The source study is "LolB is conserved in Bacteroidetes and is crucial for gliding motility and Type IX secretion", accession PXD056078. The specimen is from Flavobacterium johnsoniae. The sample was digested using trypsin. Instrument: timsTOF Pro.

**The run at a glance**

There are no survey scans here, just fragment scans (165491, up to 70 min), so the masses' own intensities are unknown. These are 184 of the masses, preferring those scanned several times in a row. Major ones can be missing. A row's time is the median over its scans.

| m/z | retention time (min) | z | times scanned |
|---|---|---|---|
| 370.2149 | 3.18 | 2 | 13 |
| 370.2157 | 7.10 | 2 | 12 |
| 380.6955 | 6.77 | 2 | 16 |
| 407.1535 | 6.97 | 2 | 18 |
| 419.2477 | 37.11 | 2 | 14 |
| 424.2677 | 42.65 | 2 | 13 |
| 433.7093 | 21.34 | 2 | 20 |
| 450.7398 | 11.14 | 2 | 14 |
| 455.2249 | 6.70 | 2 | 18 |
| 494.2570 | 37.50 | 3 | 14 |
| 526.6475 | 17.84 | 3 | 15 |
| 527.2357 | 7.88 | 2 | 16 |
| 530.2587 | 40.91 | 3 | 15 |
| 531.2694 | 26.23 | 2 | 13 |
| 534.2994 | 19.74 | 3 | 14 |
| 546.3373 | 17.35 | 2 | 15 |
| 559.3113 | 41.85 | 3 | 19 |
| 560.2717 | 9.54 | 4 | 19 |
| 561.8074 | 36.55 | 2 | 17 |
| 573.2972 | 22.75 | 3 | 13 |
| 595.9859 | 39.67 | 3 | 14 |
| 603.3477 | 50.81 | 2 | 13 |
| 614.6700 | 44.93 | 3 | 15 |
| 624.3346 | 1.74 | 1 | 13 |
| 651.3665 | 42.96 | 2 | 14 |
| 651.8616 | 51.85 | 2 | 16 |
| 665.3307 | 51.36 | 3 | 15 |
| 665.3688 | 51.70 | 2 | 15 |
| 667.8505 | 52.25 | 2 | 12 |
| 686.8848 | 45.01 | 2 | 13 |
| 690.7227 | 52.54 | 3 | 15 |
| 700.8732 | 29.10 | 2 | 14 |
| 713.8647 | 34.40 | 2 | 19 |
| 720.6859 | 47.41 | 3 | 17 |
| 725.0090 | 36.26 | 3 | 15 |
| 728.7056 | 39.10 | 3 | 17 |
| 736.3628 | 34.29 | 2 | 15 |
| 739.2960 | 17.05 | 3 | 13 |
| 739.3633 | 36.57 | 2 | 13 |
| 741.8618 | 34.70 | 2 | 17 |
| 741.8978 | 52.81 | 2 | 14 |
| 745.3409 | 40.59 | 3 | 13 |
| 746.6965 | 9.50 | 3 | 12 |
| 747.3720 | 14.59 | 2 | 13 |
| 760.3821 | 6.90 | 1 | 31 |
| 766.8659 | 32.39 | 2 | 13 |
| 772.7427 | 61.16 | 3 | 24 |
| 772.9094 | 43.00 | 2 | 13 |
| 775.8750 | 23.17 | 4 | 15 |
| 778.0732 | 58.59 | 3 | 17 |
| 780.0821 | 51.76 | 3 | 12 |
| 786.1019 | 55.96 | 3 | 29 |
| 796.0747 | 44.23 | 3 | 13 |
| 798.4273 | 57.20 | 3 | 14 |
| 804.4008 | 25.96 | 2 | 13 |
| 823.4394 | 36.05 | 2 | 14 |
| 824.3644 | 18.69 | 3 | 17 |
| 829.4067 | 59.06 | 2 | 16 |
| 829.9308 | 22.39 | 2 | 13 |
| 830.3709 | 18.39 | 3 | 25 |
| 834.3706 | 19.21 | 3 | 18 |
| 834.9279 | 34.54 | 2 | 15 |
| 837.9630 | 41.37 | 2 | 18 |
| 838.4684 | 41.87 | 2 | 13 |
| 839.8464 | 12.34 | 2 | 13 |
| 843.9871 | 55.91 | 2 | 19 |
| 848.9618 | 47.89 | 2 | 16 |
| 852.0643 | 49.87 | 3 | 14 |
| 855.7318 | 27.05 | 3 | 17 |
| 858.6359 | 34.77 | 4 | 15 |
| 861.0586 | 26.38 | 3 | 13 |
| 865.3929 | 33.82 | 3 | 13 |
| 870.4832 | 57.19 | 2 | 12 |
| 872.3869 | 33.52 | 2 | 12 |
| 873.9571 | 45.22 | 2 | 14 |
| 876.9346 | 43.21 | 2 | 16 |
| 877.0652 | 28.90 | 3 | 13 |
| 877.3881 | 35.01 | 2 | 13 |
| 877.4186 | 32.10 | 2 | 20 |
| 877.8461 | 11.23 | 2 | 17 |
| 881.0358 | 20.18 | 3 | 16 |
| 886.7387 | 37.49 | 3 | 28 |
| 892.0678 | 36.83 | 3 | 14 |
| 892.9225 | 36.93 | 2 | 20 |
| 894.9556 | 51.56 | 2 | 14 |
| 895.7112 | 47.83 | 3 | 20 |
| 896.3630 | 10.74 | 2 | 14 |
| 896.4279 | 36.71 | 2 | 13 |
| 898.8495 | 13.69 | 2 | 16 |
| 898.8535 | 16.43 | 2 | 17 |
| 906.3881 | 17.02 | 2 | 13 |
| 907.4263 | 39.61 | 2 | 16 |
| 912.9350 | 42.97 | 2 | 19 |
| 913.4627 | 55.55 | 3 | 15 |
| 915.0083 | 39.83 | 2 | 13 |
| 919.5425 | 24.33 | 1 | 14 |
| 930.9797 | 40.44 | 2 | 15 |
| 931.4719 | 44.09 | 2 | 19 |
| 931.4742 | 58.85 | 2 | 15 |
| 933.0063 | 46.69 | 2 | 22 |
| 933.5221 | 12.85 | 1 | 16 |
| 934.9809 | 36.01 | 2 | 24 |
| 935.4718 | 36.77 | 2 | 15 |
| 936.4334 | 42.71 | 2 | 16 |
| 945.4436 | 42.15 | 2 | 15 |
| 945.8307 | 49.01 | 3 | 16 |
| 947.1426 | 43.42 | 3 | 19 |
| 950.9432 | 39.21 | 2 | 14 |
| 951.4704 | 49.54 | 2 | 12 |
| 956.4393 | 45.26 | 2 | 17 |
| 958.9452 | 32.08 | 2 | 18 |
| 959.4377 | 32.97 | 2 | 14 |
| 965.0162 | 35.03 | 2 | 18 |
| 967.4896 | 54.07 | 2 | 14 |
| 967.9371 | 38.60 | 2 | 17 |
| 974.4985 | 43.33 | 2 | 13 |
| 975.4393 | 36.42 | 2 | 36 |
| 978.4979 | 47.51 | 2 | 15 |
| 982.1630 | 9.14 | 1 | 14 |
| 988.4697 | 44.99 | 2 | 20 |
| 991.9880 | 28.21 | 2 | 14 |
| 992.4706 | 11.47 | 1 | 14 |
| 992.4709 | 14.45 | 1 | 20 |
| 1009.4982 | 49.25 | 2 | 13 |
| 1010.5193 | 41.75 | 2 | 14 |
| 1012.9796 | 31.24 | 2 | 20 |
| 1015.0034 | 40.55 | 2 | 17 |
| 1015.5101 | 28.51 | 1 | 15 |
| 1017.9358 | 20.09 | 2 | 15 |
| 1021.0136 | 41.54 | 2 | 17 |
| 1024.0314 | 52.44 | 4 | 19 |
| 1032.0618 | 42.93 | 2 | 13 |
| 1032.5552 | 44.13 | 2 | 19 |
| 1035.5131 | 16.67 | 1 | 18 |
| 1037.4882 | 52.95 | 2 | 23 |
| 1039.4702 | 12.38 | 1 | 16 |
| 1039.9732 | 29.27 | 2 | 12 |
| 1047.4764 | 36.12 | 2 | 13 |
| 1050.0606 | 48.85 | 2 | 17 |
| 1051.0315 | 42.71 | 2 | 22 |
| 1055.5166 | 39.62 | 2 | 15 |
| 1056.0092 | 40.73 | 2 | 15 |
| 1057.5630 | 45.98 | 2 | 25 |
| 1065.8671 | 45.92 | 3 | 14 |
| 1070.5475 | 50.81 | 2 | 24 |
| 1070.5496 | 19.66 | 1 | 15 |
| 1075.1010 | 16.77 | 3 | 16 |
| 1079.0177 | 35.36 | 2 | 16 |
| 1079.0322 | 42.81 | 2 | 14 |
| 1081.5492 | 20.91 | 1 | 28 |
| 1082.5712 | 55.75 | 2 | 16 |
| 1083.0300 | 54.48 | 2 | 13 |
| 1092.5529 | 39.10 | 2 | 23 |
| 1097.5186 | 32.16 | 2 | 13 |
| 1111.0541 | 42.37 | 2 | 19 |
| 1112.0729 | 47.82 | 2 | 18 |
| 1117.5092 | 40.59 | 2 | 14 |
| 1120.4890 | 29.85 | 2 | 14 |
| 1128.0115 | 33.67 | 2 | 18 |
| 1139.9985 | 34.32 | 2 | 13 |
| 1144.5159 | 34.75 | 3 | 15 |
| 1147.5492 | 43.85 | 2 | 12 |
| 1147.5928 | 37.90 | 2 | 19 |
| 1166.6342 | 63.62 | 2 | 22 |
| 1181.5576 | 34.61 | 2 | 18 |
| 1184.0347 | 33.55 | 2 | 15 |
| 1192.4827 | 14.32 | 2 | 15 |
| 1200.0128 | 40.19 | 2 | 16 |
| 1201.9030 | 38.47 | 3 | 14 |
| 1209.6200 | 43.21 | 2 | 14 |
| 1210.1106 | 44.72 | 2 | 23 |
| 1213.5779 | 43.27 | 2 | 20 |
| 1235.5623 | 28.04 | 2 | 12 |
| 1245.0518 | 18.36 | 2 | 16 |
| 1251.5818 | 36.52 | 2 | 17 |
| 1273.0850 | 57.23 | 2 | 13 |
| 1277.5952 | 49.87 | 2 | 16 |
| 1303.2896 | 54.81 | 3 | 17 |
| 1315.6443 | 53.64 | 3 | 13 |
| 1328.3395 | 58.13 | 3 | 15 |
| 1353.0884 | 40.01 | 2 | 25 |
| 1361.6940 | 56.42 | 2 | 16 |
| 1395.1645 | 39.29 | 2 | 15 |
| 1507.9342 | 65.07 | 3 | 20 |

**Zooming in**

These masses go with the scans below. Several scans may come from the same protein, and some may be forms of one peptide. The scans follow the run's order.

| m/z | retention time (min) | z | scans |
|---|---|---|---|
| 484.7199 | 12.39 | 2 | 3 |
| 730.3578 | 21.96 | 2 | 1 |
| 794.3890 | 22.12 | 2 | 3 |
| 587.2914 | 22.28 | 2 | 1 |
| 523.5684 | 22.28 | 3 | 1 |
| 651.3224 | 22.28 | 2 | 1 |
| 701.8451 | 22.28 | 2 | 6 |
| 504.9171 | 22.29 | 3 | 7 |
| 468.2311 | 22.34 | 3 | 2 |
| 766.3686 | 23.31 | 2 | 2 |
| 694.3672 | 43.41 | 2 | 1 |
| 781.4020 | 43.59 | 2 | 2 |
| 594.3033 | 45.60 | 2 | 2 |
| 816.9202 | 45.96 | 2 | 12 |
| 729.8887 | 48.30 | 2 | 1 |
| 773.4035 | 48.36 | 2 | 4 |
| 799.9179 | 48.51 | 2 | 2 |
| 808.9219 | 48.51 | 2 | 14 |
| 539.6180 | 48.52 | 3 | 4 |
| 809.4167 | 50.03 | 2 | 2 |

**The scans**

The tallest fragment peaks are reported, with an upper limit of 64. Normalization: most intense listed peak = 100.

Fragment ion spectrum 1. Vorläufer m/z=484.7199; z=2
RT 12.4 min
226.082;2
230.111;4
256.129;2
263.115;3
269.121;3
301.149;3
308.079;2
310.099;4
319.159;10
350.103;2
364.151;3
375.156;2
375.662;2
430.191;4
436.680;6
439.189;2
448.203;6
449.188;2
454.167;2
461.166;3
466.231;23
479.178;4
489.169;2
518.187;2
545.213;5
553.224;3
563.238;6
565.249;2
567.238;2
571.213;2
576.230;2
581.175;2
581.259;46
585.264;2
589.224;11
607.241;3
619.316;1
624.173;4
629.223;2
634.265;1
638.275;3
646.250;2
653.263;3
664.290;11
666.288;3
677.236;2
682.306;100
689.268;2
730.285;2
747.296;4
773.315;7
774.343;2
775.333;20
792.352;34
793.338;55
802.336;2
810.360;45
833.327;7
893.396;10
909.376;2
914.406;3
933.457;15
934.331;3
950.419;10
Top candidate: GTQTDFDGK, probability 99%
From: SusC-like TonB-dependent receptor (Fjoh_0403, A5FMY7)
Marked peaks:
m/z 682.306: y6
m/z 793.338: y7-17
m/z 581.259: y5
m/z 810.360: y7
m/z 792.352: y7-18
m/z 466.231: y4
m/z 664.290: y6-18
m/z 893.396: y8-18
m/z 319.159: y3
m/z 479.178: internal TDFD
m/z 747.296: b7-18
m/z 301.149: y3-18
m/z 364.151: internal TDF

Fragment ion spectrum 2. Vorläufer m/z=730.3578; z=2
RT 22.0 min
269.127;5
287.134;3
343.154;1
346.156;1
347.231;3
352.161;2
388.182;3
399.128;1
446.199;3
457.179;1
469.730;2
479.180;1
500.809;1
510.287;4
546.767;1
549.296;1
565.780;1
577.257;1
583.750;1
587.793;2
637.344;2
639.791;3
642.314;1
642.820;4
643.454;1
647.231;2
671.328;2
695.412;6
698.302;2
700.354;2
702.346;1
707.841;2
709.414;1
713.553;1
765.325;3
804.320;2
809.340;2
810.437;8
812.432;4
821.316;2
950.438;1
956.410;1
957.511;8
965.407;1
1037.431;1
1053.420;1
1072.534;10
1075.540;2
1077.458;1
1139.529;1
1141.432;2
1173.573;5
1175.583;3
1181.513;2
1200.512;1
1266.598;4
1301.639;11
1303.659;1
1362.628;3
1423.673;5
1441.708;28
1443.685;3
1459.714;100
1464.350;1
Relative to scan 1, this peptide measures about 491.28 Da heavier. Moved by the same mass: scan 1's y3 to 810.437 (y7 here), y4 to 957.511 (y8 here), y5 to 1072.534 (y9 here), y6 to 1173.573 (y10 here), y7 to 1301.639 (y11 here).
Top candidate: GTQTDFDGKYSIK, probability 99%
From: SusC-like TonB-dependent receptor (Fjoh_0403, A5FMY7)
Marked peaks:
m/z 1459.714: prec
m/z 1301.639: y11
m/z 1072.534: y9
m/z 810.437: y7
m/z 957.511: y8
m/z 695.412: y6
m/z 269.127: b3-18
m/z 1173.573: y10
m/z 642.820: y11-17^2
m/z 510.287: y4
m/z 388.182: b4
m/z 347.231: y3
m/z 287.134: b3
m/z 804.320: b8-18
m/z 642.314: y11-18^2
m/z 1200.512: b11
m/z 479.180: internal TDFD
m/z 950.438: b9

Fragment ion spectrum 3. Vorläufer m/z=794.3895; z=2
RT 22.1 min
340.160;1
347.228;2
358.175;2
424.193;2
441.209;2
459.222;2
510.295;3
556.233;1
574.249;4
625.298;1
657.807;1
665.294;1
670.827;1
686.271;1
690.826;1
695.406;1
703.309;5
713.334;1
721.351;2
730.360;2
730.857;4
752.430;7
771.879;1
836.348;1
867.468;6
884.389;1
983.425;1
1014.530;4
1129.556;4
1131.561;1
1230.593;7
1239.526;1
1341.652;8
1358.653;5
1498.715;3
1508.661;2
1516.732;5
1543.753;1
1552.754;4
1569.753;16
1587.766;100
Top candidate: AGTQTDFDGK(+57.02)YSIK, probability 90%
From: SusC-like TonB-dependent receptor (Fjoh_0403, A5FMY7)
Marked peaks:
m/z 1587.766: prec
m/z 1341.652: y11-17
m/z 1230.593: y10
m/z 752.430: y6
m/z 867.468: y7
m/z 1358.653: y11
m/z 1516.732: y13
m/z 703.309: b7-18
m/z 1014.530: y8
m/z 1129.556: y9
m/z 574.249: b6
m/z 510.295: y4
m/z 1498.715: y13-18
m/z 441.209: b5-18
m/z 721.351: y12-18^2
m/z 347.228: y3
m/z 459.222: b5
m/z 730.360: y12^2
m/z 358.175: b4
m/z 836.348: b8
m/z 670.827: y11-18^2
m/z 340.160: b4-18
m/z 556.233: b6-18
m/z 695.406: y5

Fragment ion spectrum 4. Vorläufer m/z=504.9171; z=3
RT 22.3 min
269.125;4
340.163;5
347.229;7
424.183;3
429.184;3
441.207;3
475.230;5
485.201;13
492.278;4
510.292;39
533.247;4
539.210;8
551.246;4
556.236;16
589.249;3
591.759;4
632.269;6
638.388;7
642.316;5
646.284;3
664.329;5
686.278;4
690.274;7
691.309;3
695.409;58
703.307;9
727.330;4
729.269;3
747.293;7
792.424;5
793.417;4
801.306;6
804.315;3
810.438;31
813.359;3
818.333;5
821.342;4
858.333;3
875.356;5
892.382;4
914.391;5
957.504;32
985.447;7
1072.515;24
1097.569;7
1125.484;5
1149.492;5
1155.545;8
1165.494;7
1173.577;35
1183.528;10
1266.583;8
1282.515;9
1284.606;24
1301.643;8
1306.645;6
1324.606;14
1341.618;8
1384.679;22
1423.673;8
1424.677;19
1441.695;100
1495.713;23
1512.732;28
Compared with scan 3, the neutral mass is about 75.03 Da lighter. The peaks in common include that scan's y3 and y4. Moved by the same mass: that scan's y13 to 1441.695.
Top candidate: AGT(-18.01)QTDFDGKYSIK, probability 80%
From: SusC-like TonB-dependent receptor (Fjoh_0403, A5FMY7), if the peptide is right
Marked peaks:
m/z 1441.695: y13
m/z 695.409: y6
m/z 510.292: y4
m/z 1173.577: y10
m/z 957.504: y8
m/z 810.438: y7
m/z 1512.732: prec
m/z 1284.606: y11-17
m/z 1384.679: y12
m/z 1424.677: y13-17
m/z 556.236: b6
m/z 703.307: b7
m/z 1423.673: y13-18
m/z 539.210: b6-17
m/z 1301.643: y11
m/z 347.229: y3
m/z 638.388: y5
m/z 985.447: b10-18
m/z 801.306: b8-17
m/z 642.316: y11-18^2
m/z 792.424: y7-18
m/z 875.356: b9
m/z 1149.492: b11-17
m/z 818.333: b8
m/z 340.163: b4
m/z 492.278: y4-18
m/z 793.417: y7-17
m/z 686.278: b7-17
m/z 269.125: internal GT(-18.01)Q
m/z 858.333: b9-17
m/z 441.207: b5
m/z 424.183: b5-17

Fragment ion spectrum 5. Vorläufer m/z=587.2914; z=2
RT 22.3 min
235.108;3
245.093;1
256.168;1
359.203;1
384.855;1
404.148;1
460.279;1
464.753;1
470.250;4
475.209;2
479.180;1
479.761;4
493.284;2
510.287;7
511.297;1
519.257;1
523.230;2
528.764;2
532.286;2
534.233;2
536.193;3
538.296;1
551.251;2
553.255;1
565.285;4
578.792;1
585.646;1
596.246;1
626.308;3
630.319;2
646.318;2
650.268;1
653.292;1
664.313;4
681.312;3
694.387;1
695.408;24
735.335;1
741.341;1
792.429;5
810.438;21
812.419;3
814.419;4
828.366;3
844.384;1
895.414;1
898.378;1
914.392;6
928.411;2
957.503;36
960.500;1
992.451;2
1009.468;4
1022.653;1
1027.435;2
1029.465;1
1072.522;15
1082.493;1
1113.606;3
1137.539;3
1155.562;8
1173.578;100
Compared with scan 2, the neutral mass is about 286.13 Da lighter. Recurring here: that scan's y4, y6, y7, y8 and y9. Moved by the same mass: that scan's b11 to 914.392 (b8 here).
Top candidate: TDFDGKYSIK, probability 99%
From: SusC-like TonB-dependent receptor (Fjoh_0403, A5FMY7)
Marked peaks:
m/z 1173.578: prec
m/z 957.503: y8
m/z 695.408: y6
m/z 810.438: y7
m/z 1072.522: y9
m/z 510.287: y4
m/z 914.392: b8
m/z 792.429: y7-18
m/z 470.250: y8-18^2
m/z 1009.468: b9-18
m/z 536.193: b5
m/z 479.180: b4

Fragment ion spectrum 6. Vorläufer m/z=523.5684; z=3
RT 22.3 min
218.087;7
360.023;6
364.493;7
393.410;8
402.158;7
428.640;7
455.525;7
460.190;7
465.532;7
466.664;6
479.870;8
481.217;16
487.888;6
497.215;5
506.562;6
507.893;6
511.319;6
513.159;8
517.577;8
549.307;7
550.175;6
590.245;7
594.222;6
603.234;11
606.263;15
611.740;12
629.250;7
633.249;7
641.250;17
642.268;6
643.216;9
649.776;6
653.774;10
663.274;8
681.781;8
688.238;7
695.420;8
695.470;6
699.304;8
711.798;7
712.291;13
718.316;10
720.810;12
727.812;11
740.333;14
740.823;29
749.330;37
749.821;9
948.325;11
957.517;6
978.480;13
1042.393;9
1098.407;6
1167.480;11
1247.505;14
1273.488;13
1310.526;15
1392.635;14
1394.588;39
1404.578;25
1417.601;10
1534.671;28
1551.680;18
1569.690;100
Top candidate: AGTQTDFDGKYSIK with a calcium ion in place of two protons (+37.947 Da) (unlocalised), probability 90%
From: SusC-like TonB-dependent receptor (Fjoh_0403, A5FMY7)
Marked peaks:
m/z 749.330: y13^2
m/z 740.823: y13-17^2
m/z 1404.578: b13-18
m/z 606.263: y10^2
m/z 740.333: y13-18^2
m/z 720.810: y12^2
m/z 611.740: b11^2
m/z 603.234: b11-17^2
m/z 1042.393: b10-17
m/z 695.420: y6
m/z 711.798: b13^2
m/z 957.517: y8

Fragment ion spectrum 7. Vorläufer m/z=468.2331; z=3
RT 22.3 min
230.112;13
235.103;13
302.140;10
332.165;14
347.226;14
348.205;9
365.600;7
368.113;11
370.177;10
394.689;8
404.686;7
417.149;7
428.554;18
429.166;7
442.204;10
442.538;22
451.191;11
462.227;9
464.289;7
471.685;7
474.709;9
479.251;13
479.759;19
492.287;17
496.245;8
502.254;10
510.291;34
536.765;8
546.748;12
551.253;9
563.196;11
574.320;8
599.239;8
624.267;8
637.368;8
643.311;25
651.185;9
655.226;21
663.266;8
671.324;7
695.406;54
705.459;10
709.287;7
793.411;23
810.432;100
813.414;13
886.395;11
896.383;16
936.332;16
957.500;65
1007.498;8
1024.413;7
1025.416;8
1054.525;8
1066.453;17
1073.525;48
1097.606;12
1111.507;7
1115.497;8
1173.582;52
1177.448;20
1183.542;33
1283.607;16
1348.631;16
Relative to scan 2, this peptide measures about 57.02 Da lighter. Recurring here: that scan's y3, y4, y6, y7, y8 and y10. Shifted by that mass: that scan's b3 to 230.112 (b2 here).
Top candidate: TQTDFDGKYSIK, probability 99%
From: SusC-like TonB-dependent receptor (Fjoh_0403, A5FMY7)
Marked peaks:
m/z 810.432: y7
m/z 957.500: y8
m/z 695.406: y6
m/z 1173.582: y10
m/z 510.291: y4
m/z 793.411: y7-17
m/z 492.287: y4-18
m/z 1283.607: y11-18
m/z 347.226: y3
m/z 230.112: b2
m/z 479.251: y8^2
m/z 462.227: prec-18^3
m/z 348.205: y6^2
m/z 536.765: y9^2
m/z 1054.525: y9-18
m/z 429.166: b4-17

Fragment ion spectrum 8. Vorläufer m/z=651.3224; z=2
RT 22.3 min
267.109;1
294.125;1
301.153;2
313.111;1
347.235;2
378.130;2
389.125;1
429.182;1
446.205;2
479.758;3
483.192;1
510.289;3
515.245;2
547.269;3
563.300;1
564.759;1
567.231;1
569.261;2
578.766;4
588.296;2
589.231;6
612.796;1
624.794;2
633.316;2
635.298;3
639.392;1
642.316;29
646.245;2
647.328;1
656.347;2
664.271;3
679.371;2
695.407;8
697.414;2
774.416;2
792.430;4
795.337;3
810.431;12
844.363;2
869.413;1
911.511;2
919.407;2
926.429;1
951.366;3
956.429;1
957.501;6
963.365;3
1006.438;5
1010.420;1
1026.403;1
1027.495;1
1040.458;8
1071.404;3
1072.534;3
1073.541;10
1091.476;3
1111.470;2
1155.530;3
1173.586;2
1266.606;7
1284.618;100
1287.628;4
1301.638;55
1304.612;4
Compared with scan 7, this peptide measures about 101.05 Da lighter. The peaks in common include that scan's y3, y4, y6, y7, y8 and y10.
Top candidate: QTDFDGKYSIK, probability 99%
From: SusC-like TonB-dependent receptor (Fjoh_0403, A5FMY7)
Marked peaks:
m/z 1301.638: prec
m/z 642.316: prec-18^2
m/z 810.431: y7
m/z 695.407: y6
m/z 957.501: y8
m/z 589.231: b5-18
m/z 792.430: y7-18
m/z 1155.530: b10
m/z 510.289: y4
m/z 1072.534: y9
m/z 569.261: b10-18^2
m/z 347.235: y3
m/z 378.130: internal DFD
m/z 1173.586: y10
m/z 646.245: b6-18

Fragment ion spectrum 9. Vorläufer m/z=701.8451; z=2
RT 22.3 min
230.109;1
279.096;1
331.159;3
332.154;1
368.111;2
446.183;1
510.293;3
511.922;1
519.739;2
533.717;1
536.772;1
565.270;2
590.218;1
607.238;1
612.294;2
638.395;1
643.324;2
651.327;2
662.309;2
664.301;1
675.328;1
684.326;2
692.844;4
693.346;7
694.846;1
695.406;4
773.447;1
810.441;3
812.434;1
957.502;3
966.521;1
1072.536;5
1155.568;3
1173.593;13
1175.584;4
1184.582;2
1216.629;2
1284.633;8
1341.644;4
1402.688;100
Same neutral mass as scan 7, at another charge and at about the same time. The peaks in common include scan 7's b2, y4, y6, y7, y8, y9^2 and y10.
Top candidate: TQTDFDGKYSIK, probability 99%
From: SusC-like TonB-dependent receptor (Fjoh_0403, A5FMY7)
Marked peaks:
m/z 1402.688: prec
m/z 1173.593: y10
m/z 1284.633: y11-17
m/z 693.346: prec-17^2
m/z 1072.536: y9
m/z 695.406: y6
m/z 692.844: prec-18^2
m/z 957.502: y8
m/z 810.441: y7
m/z 1155.568: y10-18
m/z 510.293: y4
m/z 331.159: b3
m/z 651.327: y11^2
m/z 519.739: b9-18^2
m/z 446.183: b4
m/z 230.109: b2
m/z 536.772: y9^2
m/z 638.395: y5

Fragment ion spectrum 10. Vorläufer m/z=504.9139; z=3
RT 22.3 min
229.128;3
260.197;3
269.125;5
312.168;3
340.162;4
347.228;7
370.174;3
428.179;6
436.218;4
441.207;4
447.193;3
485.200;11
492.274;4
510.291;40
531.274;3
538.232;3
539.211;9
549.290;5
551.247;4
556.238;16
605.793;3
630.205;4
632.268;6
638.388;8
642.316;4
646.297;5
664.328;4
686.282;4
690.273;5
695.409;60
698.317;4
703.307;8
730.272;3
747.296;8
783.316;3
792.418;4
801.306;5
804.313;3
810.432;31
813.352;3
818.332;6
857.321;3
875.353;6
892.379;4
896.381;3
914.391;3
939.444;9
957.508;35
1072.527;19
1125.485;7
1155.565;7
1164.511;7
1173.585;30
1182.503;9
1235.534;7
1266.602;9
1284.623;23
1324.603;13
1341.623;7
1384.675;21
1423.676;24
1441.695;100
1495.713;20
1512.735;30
Relative to scan 3, the neutral mass is about 75.04 Da lighter. The peaks in common include that scan's y3 and y4. Moved by the same mass: that scan's y10 to 1155.565, y13 to 1441.695.
Top candidate: AGTQT(-18.01)DFDGKYSIK, probability 65%; AGT(-18.01)QTDFDGKYSIK, probability 15%
From: SusC-like TonB-dependent receptor (Fjoh_0403, A5FMY7), if the peptide is right
Marked peaks, taking the likeliest candidate:
m/z 1441.695: y13
m/z 695.409: y6
m/z 510.291: y4
m/z 957.508: y8
m/z 810.432: y7
m/z 1512.735: prec
m/z 1423.676: y13-18
m/z 1384.675: y12
m/z 1072.527: y9
m/z 556.238: b6
m/z 1266.602: y11-17
m/z 539.211: b6-17
m/z 638.388: y5
m/z 703.307: b7
m/z 1235.534: b12-18
m/z 347.228: y3
m/z 1155.565: y10
m/z 818.332: b8
m/z 875.353: b9
m/z 428.179: internal TQT(-18.01)D
m/z 801.306: b8-17
m/z 340.162: b4-18
m/z 492.274: y4-18
m/z 642.316: y11^2
m/z 686.282: b7-17
m/z 792.418: y7-18
m/z 436.218: internal GKYS
m/z 441.207: b5
m/z 370.174: internal GTQT(-18.01)
m/z 538.232: b6-18
m/z 260.197: y2

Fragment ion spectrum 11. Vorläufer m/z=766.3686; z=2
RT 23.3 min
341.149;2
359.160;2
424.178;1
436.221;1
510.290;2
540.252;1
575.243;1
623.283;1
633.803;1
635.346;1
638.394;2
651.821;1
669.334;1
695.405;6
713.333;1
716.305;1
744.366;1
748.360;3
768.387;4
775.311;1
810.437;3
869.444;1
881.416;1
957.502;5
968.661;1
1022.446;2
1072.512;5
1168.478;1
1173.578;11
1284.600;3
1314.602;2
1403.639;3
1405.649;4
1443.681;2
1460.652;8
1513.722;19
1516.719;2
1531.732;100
Compared with scan 2, this peptide measures about 72.02 Da heavier. Shared peaks include scan 2's y4, y6, y7, y8, y9 and y10. Shifted by that mass: that scan's b3 to 359.160 (b4 here), b9 to 1022.446 (b10 here).
Top candidate: AGTQ(+0.98)TDFDGKYSIK, probability 98%
From: SusC-like TonB-dependent receptor (Fjoh_0403, A5FMY7)
Marked peaks:
m/z 1531.732: prec
m/z 1173.578: y10
m/z 695.405: y6
m/z 957.502: y8
m/z 1072.512: y9
m/z 1284.600: y11-18
m/z 810.437: y7
m/z 341.149: b4-18
m/z 510.290: y4
m/z 1022.446: b10
m/z 359.160: b4
m/z 1443.681: y13-17
m/z 638.394: y5
m/z 436.221: internal GKYS
m/z 1168.478: b11-17
m/z 651.821: y11^2

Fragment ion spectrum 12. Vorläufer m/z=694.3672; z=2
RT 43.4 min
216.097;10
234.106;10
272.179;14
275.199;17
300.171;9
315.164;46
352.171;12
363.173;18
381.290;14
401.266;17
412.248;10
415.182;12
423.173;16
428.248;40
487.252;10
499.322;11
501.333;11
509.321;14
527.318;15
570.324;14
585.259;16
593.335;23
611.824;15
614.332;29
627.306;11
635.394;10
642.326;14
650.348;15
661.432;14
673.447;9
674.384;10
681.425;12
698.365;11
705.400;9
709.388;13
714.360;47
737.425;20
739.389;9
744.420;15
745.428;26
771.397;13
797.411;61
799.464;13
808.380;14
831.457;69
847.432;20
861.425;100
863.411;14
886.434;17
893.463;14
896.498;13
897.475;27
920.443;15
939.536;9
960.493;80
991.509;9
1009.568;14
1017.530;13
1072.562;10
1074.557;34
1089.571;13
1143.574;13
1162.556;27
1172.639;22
Top candidate: SQVLVFSYIGM(+15.99)K, probability 99%
From: SusC-like TonB-dependent receptor (Fjoh_0403, A5FMY7)
Marked peaks:
m/z 861.425: y7
m/z 960.493: y8
m/z 714.360: y6
m/z 315.164: b3
m/z 428.248: b4
m/z 1172.639: y10
m/z 527.318: b5
m/z 650.348: y6-64
m/z 1009.568: y9-64
m/z 499.322: a5
m/z 627.306: y5
m/z 674.384: b6
m/z 216.097: b2

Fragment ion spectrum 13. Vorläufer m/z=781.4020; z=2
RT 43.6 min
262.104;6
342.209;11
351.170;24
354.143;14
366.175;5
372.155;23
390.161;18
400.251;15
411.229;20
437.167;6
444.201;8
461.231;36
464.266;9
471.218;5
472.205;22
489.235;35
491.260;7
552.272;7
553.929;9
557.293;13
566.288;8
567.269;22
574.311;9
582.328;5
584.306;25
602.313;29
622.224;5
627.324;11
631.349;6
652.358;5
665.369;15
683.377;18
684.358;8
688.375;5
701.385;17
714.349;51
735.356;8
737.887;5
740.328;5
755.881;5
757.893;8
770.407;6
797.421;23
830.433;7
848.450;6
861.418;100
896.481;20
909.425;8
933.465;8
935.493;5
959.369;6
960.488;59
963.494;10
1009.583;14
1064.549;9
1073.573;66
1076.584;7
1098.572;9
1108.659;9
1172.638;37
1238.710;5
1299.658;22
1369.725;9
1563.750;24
Compared with scan 12, the neutral mass is about 174.07 Da heavier. The peaks in common include scan 12's y6, y7, y8 and y10. Moved by the same mass: scan 12's b2 to 390.161 (b4 here), b3 to 489.235 (b5 here), b4 to 602.313 (b6 here), b5 to 701.385 (b7 here), b6 to 848.450 (b8 here).
Top candidate: SSSQVLVFSYIGM(+15.99)K, probability 99%
From: SusC-like TonB-dependent receptor (Fjoh_0403, A5FMY7)
Marked peaks:
m/z 861.418: y7
m/z 1073.573: y9
m/z 960.488: y8
m/z 714.349: y6
m/z 1172.638: y10
m/z 489.235: b5
m/z 602.313: b6
m/z 584.306: b6-18
m/z 351.170: y3
m/z 372.155: b4-18
m/z 797.421: y7-64
m/z 472.205: b5-17
m/z 390.161: b4
m/z 683.377: b7-18
m/z 701.385: b7
m/z 627.324: y5
m/z 1369.725: y12-18
m/z 684.358: b7-17
m/z 830.433: b8-18
m/z 848.450: b8
m/z 262.104: b3
m/z 737.887: y13^2
m/z 935.493: b9
m/z 471.218: b5-18

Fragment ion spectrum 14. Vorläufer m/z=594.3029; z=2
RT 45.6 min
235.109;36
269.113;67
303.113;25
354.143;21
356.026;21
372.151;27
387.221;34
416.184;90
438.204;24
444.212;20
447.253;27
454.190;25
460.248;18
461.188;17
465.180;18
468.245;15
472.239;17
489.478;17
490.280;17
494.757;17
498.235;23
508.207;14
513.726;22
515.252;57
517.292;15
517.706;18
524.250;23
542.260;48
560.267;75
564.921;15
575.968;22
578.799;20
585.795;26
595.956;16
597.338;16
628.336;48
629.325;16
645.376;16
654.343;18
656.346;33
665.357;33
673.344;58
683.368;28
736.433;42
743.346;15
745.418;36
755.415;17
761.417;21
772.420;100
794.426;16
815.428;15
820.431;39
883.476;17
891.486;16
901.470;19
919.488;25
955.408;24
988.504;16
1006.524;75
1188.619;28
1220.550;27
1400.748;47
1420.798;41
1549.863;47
Top candidate: ASSSQVLVFSY, probability 99%
From: SusC-like TonB-dependent receptor (Fjoh_0403, A5FMY7)
Marked peaks:
m/z 772.420: b8
m/z 416.184: y3
m/z 560.267: b6
m/z 1006.524: b10
m/z 269.113: y2
m/z 673.344: b7
m/z 515.252: y4
m/z 628.336: y5
m/z 542.260: b6-18
m/z 585.795: prec-17^2
m/z 919.488: b9
m/z 901.470: b9-18
m/z 988.504: b10-18

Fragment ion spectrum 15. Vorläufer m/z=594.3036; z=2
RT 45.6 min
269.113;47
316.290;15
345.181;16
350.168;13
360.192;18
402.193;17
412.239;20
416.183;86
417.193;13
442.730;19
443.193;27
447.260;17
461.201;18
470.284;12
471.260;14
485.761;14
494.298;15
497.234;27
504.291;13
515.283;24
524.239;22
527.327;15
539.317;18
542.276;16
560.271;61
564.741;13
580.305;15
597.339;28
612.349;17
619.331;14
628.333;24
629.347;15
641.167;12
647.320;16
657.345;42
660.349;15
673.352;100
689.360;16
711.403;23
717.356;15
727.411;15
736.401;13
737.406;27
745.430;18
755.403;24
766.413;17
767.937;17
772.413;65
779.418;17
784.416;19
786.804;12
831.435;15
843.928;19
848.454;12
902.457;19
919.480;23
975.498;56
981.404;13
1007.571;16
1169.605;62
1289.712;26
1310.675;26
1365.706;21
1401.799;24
The same precursor as scan 14 and at about the same time. Shared peaks include that scan's b6, b7, b8, b9, y2, y3 and y5.
Top candidate: ASSSQVLVFSY, probability 98%
From: SusC-like TonB-dependent receptor (Fjoh_0403, A5FMY7)
Marked peaks:
m/z 673.352: b7
m/z 416.183: y3
m/z 772.413: b8
m/z 560.271: b6
m/z 269.113: y2
m/z 443.193: b5-18
m/z 497.234: y4-18
m/z 755.403: b8-17
m/z 628.333: y5
m/z 919.480: b9
m/z 902.457: b9-17
m/z 461.201: b5
m/z 447.260: internal LVFS
m/z 727.411: y6

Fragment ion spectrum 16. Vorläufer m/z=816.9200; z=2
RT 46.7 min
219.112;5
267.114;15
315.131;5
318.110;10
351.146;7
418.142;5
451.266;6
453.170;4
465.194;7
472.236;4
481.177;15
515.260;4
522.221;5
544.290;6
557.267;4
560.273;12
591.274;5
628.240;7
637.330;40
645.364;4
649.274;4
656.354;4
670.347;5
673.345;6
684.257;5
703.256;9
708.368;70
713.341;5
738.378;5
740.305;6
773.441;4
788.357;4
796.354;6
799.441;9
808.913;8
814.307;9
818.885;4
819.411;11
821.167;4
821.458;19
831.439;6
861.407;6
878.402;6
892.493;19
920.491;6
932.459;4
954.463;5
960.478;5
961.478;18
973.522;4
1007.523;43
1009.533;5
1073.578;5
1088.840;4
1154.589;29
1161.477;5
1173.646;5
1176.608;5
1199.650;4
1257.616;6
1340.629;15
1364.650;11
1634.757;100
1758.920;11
Compared with scan 13, this peptide measures about 71.04 Da heavier. Shared peaks include that scan's y7, y8 and y9. Moved by the same mass: scan 13's b5 to 560.273 (b6 here), b6 to 673.345 (b7 here).
Top candidate: ASSSQVLVFSYIGM(+15.99)K, probability 60%
From: SusC-like TonB-dependent receptor (Fjoh_0403, A5FMY7), if the peptide is right
Marked peaks:
m/z 560.273: b6
m/z 861.407: y7
m/z 673.345: b7
m/z 960.478: y8
m/z 315.131: b4-18
m/z 1073.578: y9
m/z 472.236: y8-17^2

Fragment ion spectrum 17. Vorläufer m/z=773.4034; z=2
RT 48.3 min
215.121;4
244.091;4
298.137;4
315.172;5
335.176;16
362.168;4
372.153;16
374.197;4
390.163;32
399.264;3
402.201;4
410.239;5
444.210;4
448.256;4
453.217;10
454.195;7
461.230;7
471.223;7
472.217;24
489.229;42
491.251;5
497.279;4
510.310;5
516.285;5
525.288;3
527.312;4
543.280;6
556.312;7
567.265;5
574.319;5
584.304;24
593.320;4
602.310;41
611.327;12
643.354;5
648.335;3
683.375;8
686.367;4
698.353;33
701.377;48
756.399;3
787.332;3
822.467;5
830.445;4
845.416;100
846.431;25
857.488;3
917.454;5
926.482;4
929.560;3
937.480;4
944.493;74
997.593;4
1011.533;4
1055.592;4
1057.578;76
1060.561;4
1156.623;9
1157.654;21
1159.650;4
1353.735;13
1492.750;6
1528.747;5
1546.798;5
Against scan 13, the neutral mass is about 16.00 Da lighter. Shared peaks include that scan's b4, b5, b6 and b7. Shifted by that mass: scan 13's y3 to 335.176, y5 to 611.327, y6 to 698.353, y7 to 845.416, y8 to 944.493.
Top candidate: SSSQVLVFSYIGMK, probability 99%
From: SusC-like TonB-dependent receptor (Fjoh_0403, A5FMY7)
Marked peaks:
m/z 845.416: y7
m/z 1057.578: y9
m/z 944.493: y8
m/z 701.377: b7
m/z 489.229: b5
m/z 602.310: b6
m/z 698.353: y6
m/z 390.163: b4
m/z 584.304: b6-18
m/z 335.176: y3
m/z 372.153: b4-18
m/z 1353.735: y12-18
m/z 611.327: y5
m/z 1156.623: y10
m/z 683.375: b7-18
m/z 471.223: b5-18
m/z 574.319: a6
m/z 244.091: b3-18
m/z 448.256: y4
m/z 926.482: y8-18
m/z 686.367: y12^2
m/z 362.168: a4
m/z 830.445: b8-18

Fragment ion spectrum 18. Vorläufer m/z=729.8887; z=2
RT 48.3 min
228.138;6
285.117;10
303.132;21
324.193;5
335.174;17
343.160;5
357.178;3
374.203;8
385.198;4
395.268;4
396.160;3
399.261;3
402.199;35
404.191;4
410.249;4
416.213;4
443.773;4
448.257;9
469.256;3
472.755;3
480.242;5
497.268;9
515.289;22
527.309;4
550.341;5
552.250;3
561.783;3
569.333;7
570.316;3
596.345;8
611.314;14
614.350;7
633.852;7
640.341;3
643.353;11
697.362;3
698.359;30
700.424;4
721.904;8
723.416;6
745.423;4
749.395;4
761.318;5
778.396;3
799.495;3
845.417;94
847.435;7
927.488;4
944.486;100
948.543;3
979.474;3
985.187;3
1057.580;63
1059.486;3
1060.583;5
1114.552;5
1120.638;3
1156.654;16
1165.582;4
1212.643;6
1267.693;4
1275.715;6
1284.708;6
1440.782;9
Relative to scan 17, the neutral mass is about 87.03 Da lighter. Shared peaks include that scan's y3, y4, y5, y6, y7, y8 and y9. Shifted by that mass: that scan's b4 to 303.132 (b3 here), b5 to 402.199 (b4 here), b6 to 515.289 (b5 here), b7 to 614.350 (b6 here).
Top candidate: SSQVLVFSYIGMK, probability 99%
From: SusC-like TonB-dependent receptor (Fjoh_0403, A5FMY7)
Marked peaks:
m/z 944.486: y8
m/z 845.417: y7
m/z 1057.580: y9
m/z 402.199: b4
m/z 698.359: y6
m/z 515.289: b5
m/z 303.132: b3
m/z 335.174: y3
m/z 1156.654: y10
m/z 611.314: y5
m/z 285.117: b3-18
m/z 448.257: y4
m/z 497.268: b5-18
m/z 374.203: a4
m/z 596.345: b6-18
m/z 633.852: y11-18^2
m/z 614.350: b6
m/z 1284.708: y11
m/z 1267.693: y11-17
m/z 472.755: y8^2
m/z 570.316: y10-17^2

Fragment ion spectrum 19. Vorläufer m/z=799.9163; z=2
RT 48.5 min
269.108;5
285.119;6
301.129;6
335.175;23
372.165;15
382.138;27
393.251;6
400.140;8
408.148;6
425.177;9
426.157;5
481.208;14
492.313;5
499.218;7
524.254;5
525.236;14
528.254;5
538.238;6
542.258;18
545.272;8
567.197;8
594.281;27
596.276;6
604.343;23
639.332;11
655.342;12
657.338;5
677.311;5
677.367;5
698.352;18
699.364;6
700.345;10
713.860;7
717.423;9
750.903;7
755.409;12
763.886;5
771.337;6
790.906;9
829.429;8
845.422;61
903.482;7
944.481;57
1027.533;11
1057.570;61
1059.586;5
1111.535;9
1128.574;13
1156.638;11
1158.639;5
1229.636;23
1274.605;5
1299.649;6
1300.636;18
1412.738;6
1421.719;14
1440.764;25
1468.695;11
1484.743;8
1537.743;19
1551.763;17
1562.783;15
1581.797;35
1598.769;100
Against scan 17, this peptide measures about 53.03 Da heavier. Recurring here: that scan's y3, y6, y7, y8, y9 and y10. Moved by the same mass: that scan's b5 to 542.258 (b6 here), b6 to 655.342 (b7 here).
Top candidate: ASSS(-18.01)QVLVFSYIGMK, probability 65%; ASS(-18.01)SQVLVFSYIGMK, probability 15%; AS(-18.01)SSQVLVFSYIGMK, probability 5%
From: SusC-like TonB-dependent receptor (Fjoh_0403, A5FMY7)
Marked peaks, taking the likeliest candidate:
m/z 845.422: y7
m/z 1057.570: y9
m/z 944.481: y8
m/z 1440.764: y13
m/z 335.175: y3
m/z 542.258: b6
m/z 698.352: y6
m/z 525.236: b6-17
m/z 655.342: b7
m/z 1156.638: y10
m/z 790.906: prec-18^2
m/z 425.177: b5-18
m/z 285.119: internal SS(-18.01)Q
m/z 426.157: b5-17
m/z 524.254: b6-18
m/z 677.367: y12^2

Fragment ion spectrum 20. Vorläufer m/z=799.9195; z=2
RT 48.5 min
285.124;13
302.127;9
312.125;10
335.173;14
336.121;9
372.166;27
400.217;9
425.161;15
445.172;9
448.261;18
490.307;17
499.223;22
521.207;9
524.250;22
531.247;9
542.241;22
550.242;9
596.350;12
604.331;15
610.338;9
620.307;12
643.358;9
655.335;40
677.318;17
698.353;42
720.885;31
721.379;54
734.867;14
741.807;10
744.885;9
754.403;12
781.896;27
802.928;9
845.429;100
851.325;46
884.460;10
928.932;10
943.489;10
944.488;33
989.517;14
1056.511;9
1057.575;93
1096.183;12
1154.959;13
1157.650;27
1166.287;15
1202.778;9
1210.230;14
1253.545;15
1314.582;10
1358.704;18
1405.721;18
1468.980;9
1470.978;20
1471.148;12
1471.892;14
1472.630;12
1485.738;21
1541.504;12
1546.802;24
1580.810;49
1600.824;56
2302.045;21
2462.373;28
Top candidate: ASS(-18.01)SQVLVFSYIGMK, probability 20%; ASSS(-18.01)QVLVFSYIGMK, probability 15%
From: SusC-like TonB-dependent receptor (Fjoh_0403, A5FMY7), if the peptide is right
Marked peaks, taking the likeliest candidate:
m/z 845.429: y7
m/z 1057.575: y9
m/z 698.353: y6
m/z 655.335: b7
m/z 944.488: y8
m/z 720.885: y13^2
m/z 524.250: b6-18
m/z 448.261: y4
m/z 335.173: y3
m/z 754.403: b8
m/z 884.460: b9-17

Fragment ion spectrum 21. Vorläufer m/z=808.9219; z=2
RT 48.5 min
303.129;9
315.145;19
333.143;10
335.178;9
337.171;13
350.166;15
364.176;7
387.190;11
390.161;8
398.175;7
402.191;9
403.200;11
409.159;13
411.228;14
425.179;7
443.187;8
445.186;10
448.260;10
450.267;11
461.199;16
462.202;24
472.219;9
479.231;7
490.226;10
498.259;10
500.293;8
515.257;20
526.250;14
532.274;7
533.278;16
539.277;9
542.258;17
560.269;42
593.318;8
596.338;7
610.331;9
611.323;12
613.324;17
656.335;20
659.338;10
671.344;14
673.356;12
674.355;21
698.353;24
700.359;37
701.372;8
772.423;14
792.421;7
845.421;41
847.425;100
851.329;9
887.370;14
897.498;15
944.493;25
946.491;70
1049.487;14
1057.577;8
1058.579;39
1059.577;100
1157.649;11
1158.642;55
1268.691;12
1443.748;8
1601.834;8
Relative to scan 17, the neutral mass is about 71.04 Da heavier. The peaks in common include scan 17's y3, y4, y5, y6, y7, y8 and y9. Shifted by that mass: scan 17's b4 to 461.199 (b5 here), b5 to 560.269 (b6 here), b6 to 673.356 (b7 here), b7 to 772.423 (b8 here).
Top candidate: ASSSQVLVFSYIGMK, probability 99%
From: SusC-like TonB-dependent receptor (Fjoh_0403, A5FMY7)
Marked peaks:
m/z 560.269: b6
m/z 845.421: y7
m/z 944.493: y8
m/z 698.353: y6
m/z 656.335: b7-17
m/z 542.258: b6-18
m/z 461.199: b5
m/z 772.423: b8
m/z 611.323: y5
m/z 673.356: b7
m/z 333.143: b4
m/z 448.260: y4
m/z 335.178: y3
m/z 303.129: internal SSQ
m/z 1057.577: y9
m/z 390.161: internal SSSQ
m/z 443.187: b5-18
m/z 532.274: a6
m/z 398.175: internal FSY

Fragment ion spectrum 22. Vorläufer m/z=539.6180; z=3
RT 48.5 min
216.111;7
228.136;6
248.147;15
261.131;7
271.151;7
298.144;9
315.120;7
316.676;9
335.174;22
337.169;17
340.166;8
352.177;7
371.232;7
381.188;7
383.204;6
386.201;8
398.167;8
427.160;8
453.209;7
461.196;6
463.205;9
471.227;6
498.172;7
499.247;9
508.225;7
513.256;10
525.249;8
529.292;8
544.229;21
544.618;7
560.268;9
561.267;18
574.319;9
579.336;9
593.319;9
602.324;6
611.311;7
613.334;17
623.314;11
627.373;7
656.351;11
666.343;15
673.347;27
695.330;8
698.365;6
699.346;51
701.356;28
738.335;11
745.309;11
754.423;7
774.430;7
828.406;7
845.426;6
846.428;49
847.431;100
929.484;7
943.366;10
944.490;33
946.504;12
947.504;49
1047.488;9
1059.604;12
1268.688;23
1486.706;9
The same neutral mass as scan 21, in a different charge state and at about the same time. Shared peaks include scan 21's b5, b6, b7, y3, y5, y6, y7 and y8.
Top candidate: ASSSQVLVFSYIGMK, probability 99%
From: SusC-like TonB-dependent receptor (Fjoh_0403, A5FMY7)
Marked peaks:
m/z 944.490: y8
m/z 673.347: b7
m/z 335.174: y3
m/z 560.268: b6
m/z 529.292: y9^2
m/z 261.131: y2-17
m/z 611.311: y5
m/z 754.423: b8-18
m/z 828.406: y7-17
m/z 845.426: y7
m/z 461.196: b5
m/z 698.365: y6

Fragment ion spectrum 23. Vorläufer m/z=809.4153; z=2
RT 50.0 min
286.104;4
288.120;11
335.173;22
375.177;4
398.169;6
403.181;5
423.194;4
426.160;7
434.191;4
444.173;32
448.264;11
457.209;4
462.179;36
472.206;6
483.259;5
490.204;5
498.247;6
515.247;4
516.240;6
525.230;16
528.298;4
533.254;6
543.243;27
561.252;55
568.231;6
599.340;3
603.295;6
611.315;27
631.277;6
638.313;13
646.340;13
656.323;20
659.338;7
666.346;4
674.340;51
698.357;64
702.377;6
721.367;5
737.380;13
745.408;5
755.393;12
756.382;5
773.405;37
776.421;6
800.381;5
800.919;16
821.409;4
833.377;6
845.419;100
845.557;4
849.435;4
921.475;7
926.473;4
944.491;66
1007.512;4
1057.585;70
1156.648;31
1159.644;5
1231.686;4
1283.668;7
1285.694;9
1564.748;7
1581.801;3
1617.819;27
Against scan 22, the neutral mass is about 0.98 Da heavier. The peaks in common include scan 22's y3, y5, y6, y7 and y8. Moved by the same mass: scan 22's b5 to 462.179, b6 to 561.252, b7 to 674.340.
Top candidate: ASSSQ(+0.98)VLVFSYIGMK, probability 99%
From: SusC-like TonB-dependent receptor (Fjoh_0403, A5FMY7)
Marked peaks:
m/z 845.419: y7
m/z 1057.585: y9
m/z 944.491: y8
m/z 698.357: y6
m/z 561.252: b6
m/z 674.340: b7
m/z 773.405: b8
m/z 462.179: b5
m/z 444.173: b5-18
m/z 1156.648: y10
m/z 543.243: b6-18
m/z 611.315: y5
m/z 1617.819: prec
m/z 335.173: y3
m/z 656.323: b7-18
m/z 646.340: a7
m/z 755.393: b8-18
m/z 448.264: y4
m/z 1285.694: y11
m/z 1283.668: b12
m/z 403.181: internal SSQ(+0.98)V
m/z 756.382: b8-17
m/z 745.408: a8
m/z 721.367: y13-18^2
m/z 434.191: a5
m/z 926.473: y8-18
m/z 1007.512: b10

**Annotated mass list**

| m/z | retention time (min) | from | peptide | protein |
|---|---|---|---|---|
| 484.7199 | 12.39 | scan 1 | GTQTDFDGK | SusC-like TonB-dependent receptor (A5FMY7) |
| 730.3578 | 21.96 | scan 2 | GTQTDFDGKYSIK | SusC-like TonB-dependent receptor (A5FMY7) |
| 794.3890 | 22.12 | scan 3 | AGTQTDFDGK(+57.02)YSIK | SusC-like TonB-dependent receptor (A5FMY7) |
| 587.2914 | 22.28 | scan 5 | TDFDGKYSIK | SusC-like TonB-dependent receptor (A5FMY7) |
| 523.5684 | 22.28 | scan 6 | AGTQTDFDGKYSIK with a calcium ion in place of two protons (+37.947 Da); the site is not settled | SusC-like TonB-dependent receptor (A5FMY7) |
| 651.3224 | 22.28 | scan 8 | QTDFDGKYSIK | SusC-like TonB-dependent receptor (A5FMY7) |
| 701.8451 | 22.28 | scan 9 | TQTDFDGKYSIK | SusC-like TonB-dependent receptor (A5FMY7) |
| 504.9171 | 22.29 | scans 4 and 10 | AGT(-18.01)QTDFDGKYSIK (uncertain) | SusC-like TonB-dependent receptor (A5FMY7), if the peptide is right |
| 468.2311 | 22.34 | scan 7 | TQTDFDGKYSIK | SusC-like TonB-dependent receptor (A5FMY7) |
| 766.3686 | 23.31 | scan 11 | AGTQ(+0.98)TDFDGKYSIK | SusC-like TonB-dependent receptor (A5FMY7) |
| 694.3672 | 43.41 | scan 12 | SQVLVFSYIGM(+15.99)K | SusC-like TonB-dependent receptor (A5FMY7) |
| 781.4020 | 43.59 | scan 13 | SSSQVLVFSYIGM(+15.99)K | SusC-like TonB-dependent receptor (A5FMY7) |
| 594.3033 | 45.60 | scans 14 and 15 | ASSSQVLVFSY | SusC-like TonB-dependent receptor (A5FMY7) |
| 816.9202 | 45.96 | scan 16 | ASSSQVLVFSYIGM(+15.99)K (uncertain) | SusC-like TonB-dependent receptor (A5FMY7), if the peptide is right |
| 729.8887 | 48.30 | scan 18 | SSQVLVFSYIGMK | SusC-like TonB-dependent receptor (A5FMY7) |
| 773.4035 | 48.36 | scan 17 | SSSQVLVFSYIGMK | SusC-like TonB-dependent receptor (A5FMY7) |
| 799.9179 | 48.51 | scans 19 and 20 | ASSS(-18.01)QVLVFSYIGMK (site uncertain) | SusC-like TonB-dependent receptor (A5FMY7) |
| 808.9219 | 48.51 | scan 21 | ASSSQVLVFSYIGMK | SusC-like TonB-dependent receptor (A5FMY7) |
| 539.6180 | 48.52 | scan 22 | ASSSQVLVFSYIGMK | SusC-like TonB-dependent receptor (A5FMY7) |
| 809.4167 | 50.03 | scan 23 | ASSSQ(+0.98)VLVFSYIGMK | SusC-like TonB-dependent receptor (A5FMY7) |

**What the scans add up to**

- Scans 1, 2, 3, 5, 6, 7, 8, 9, 11, 12, 13, 14, 15, 17, 18, 19, 21, 22 and 23: 11 peptides of SusC-like TonB-dependent receptor (Fjoh_0403, A5FMY7). These scans cover residues 51-79 of its 1083 residues. Scans 4, 10, 16 and 20 may belong here too.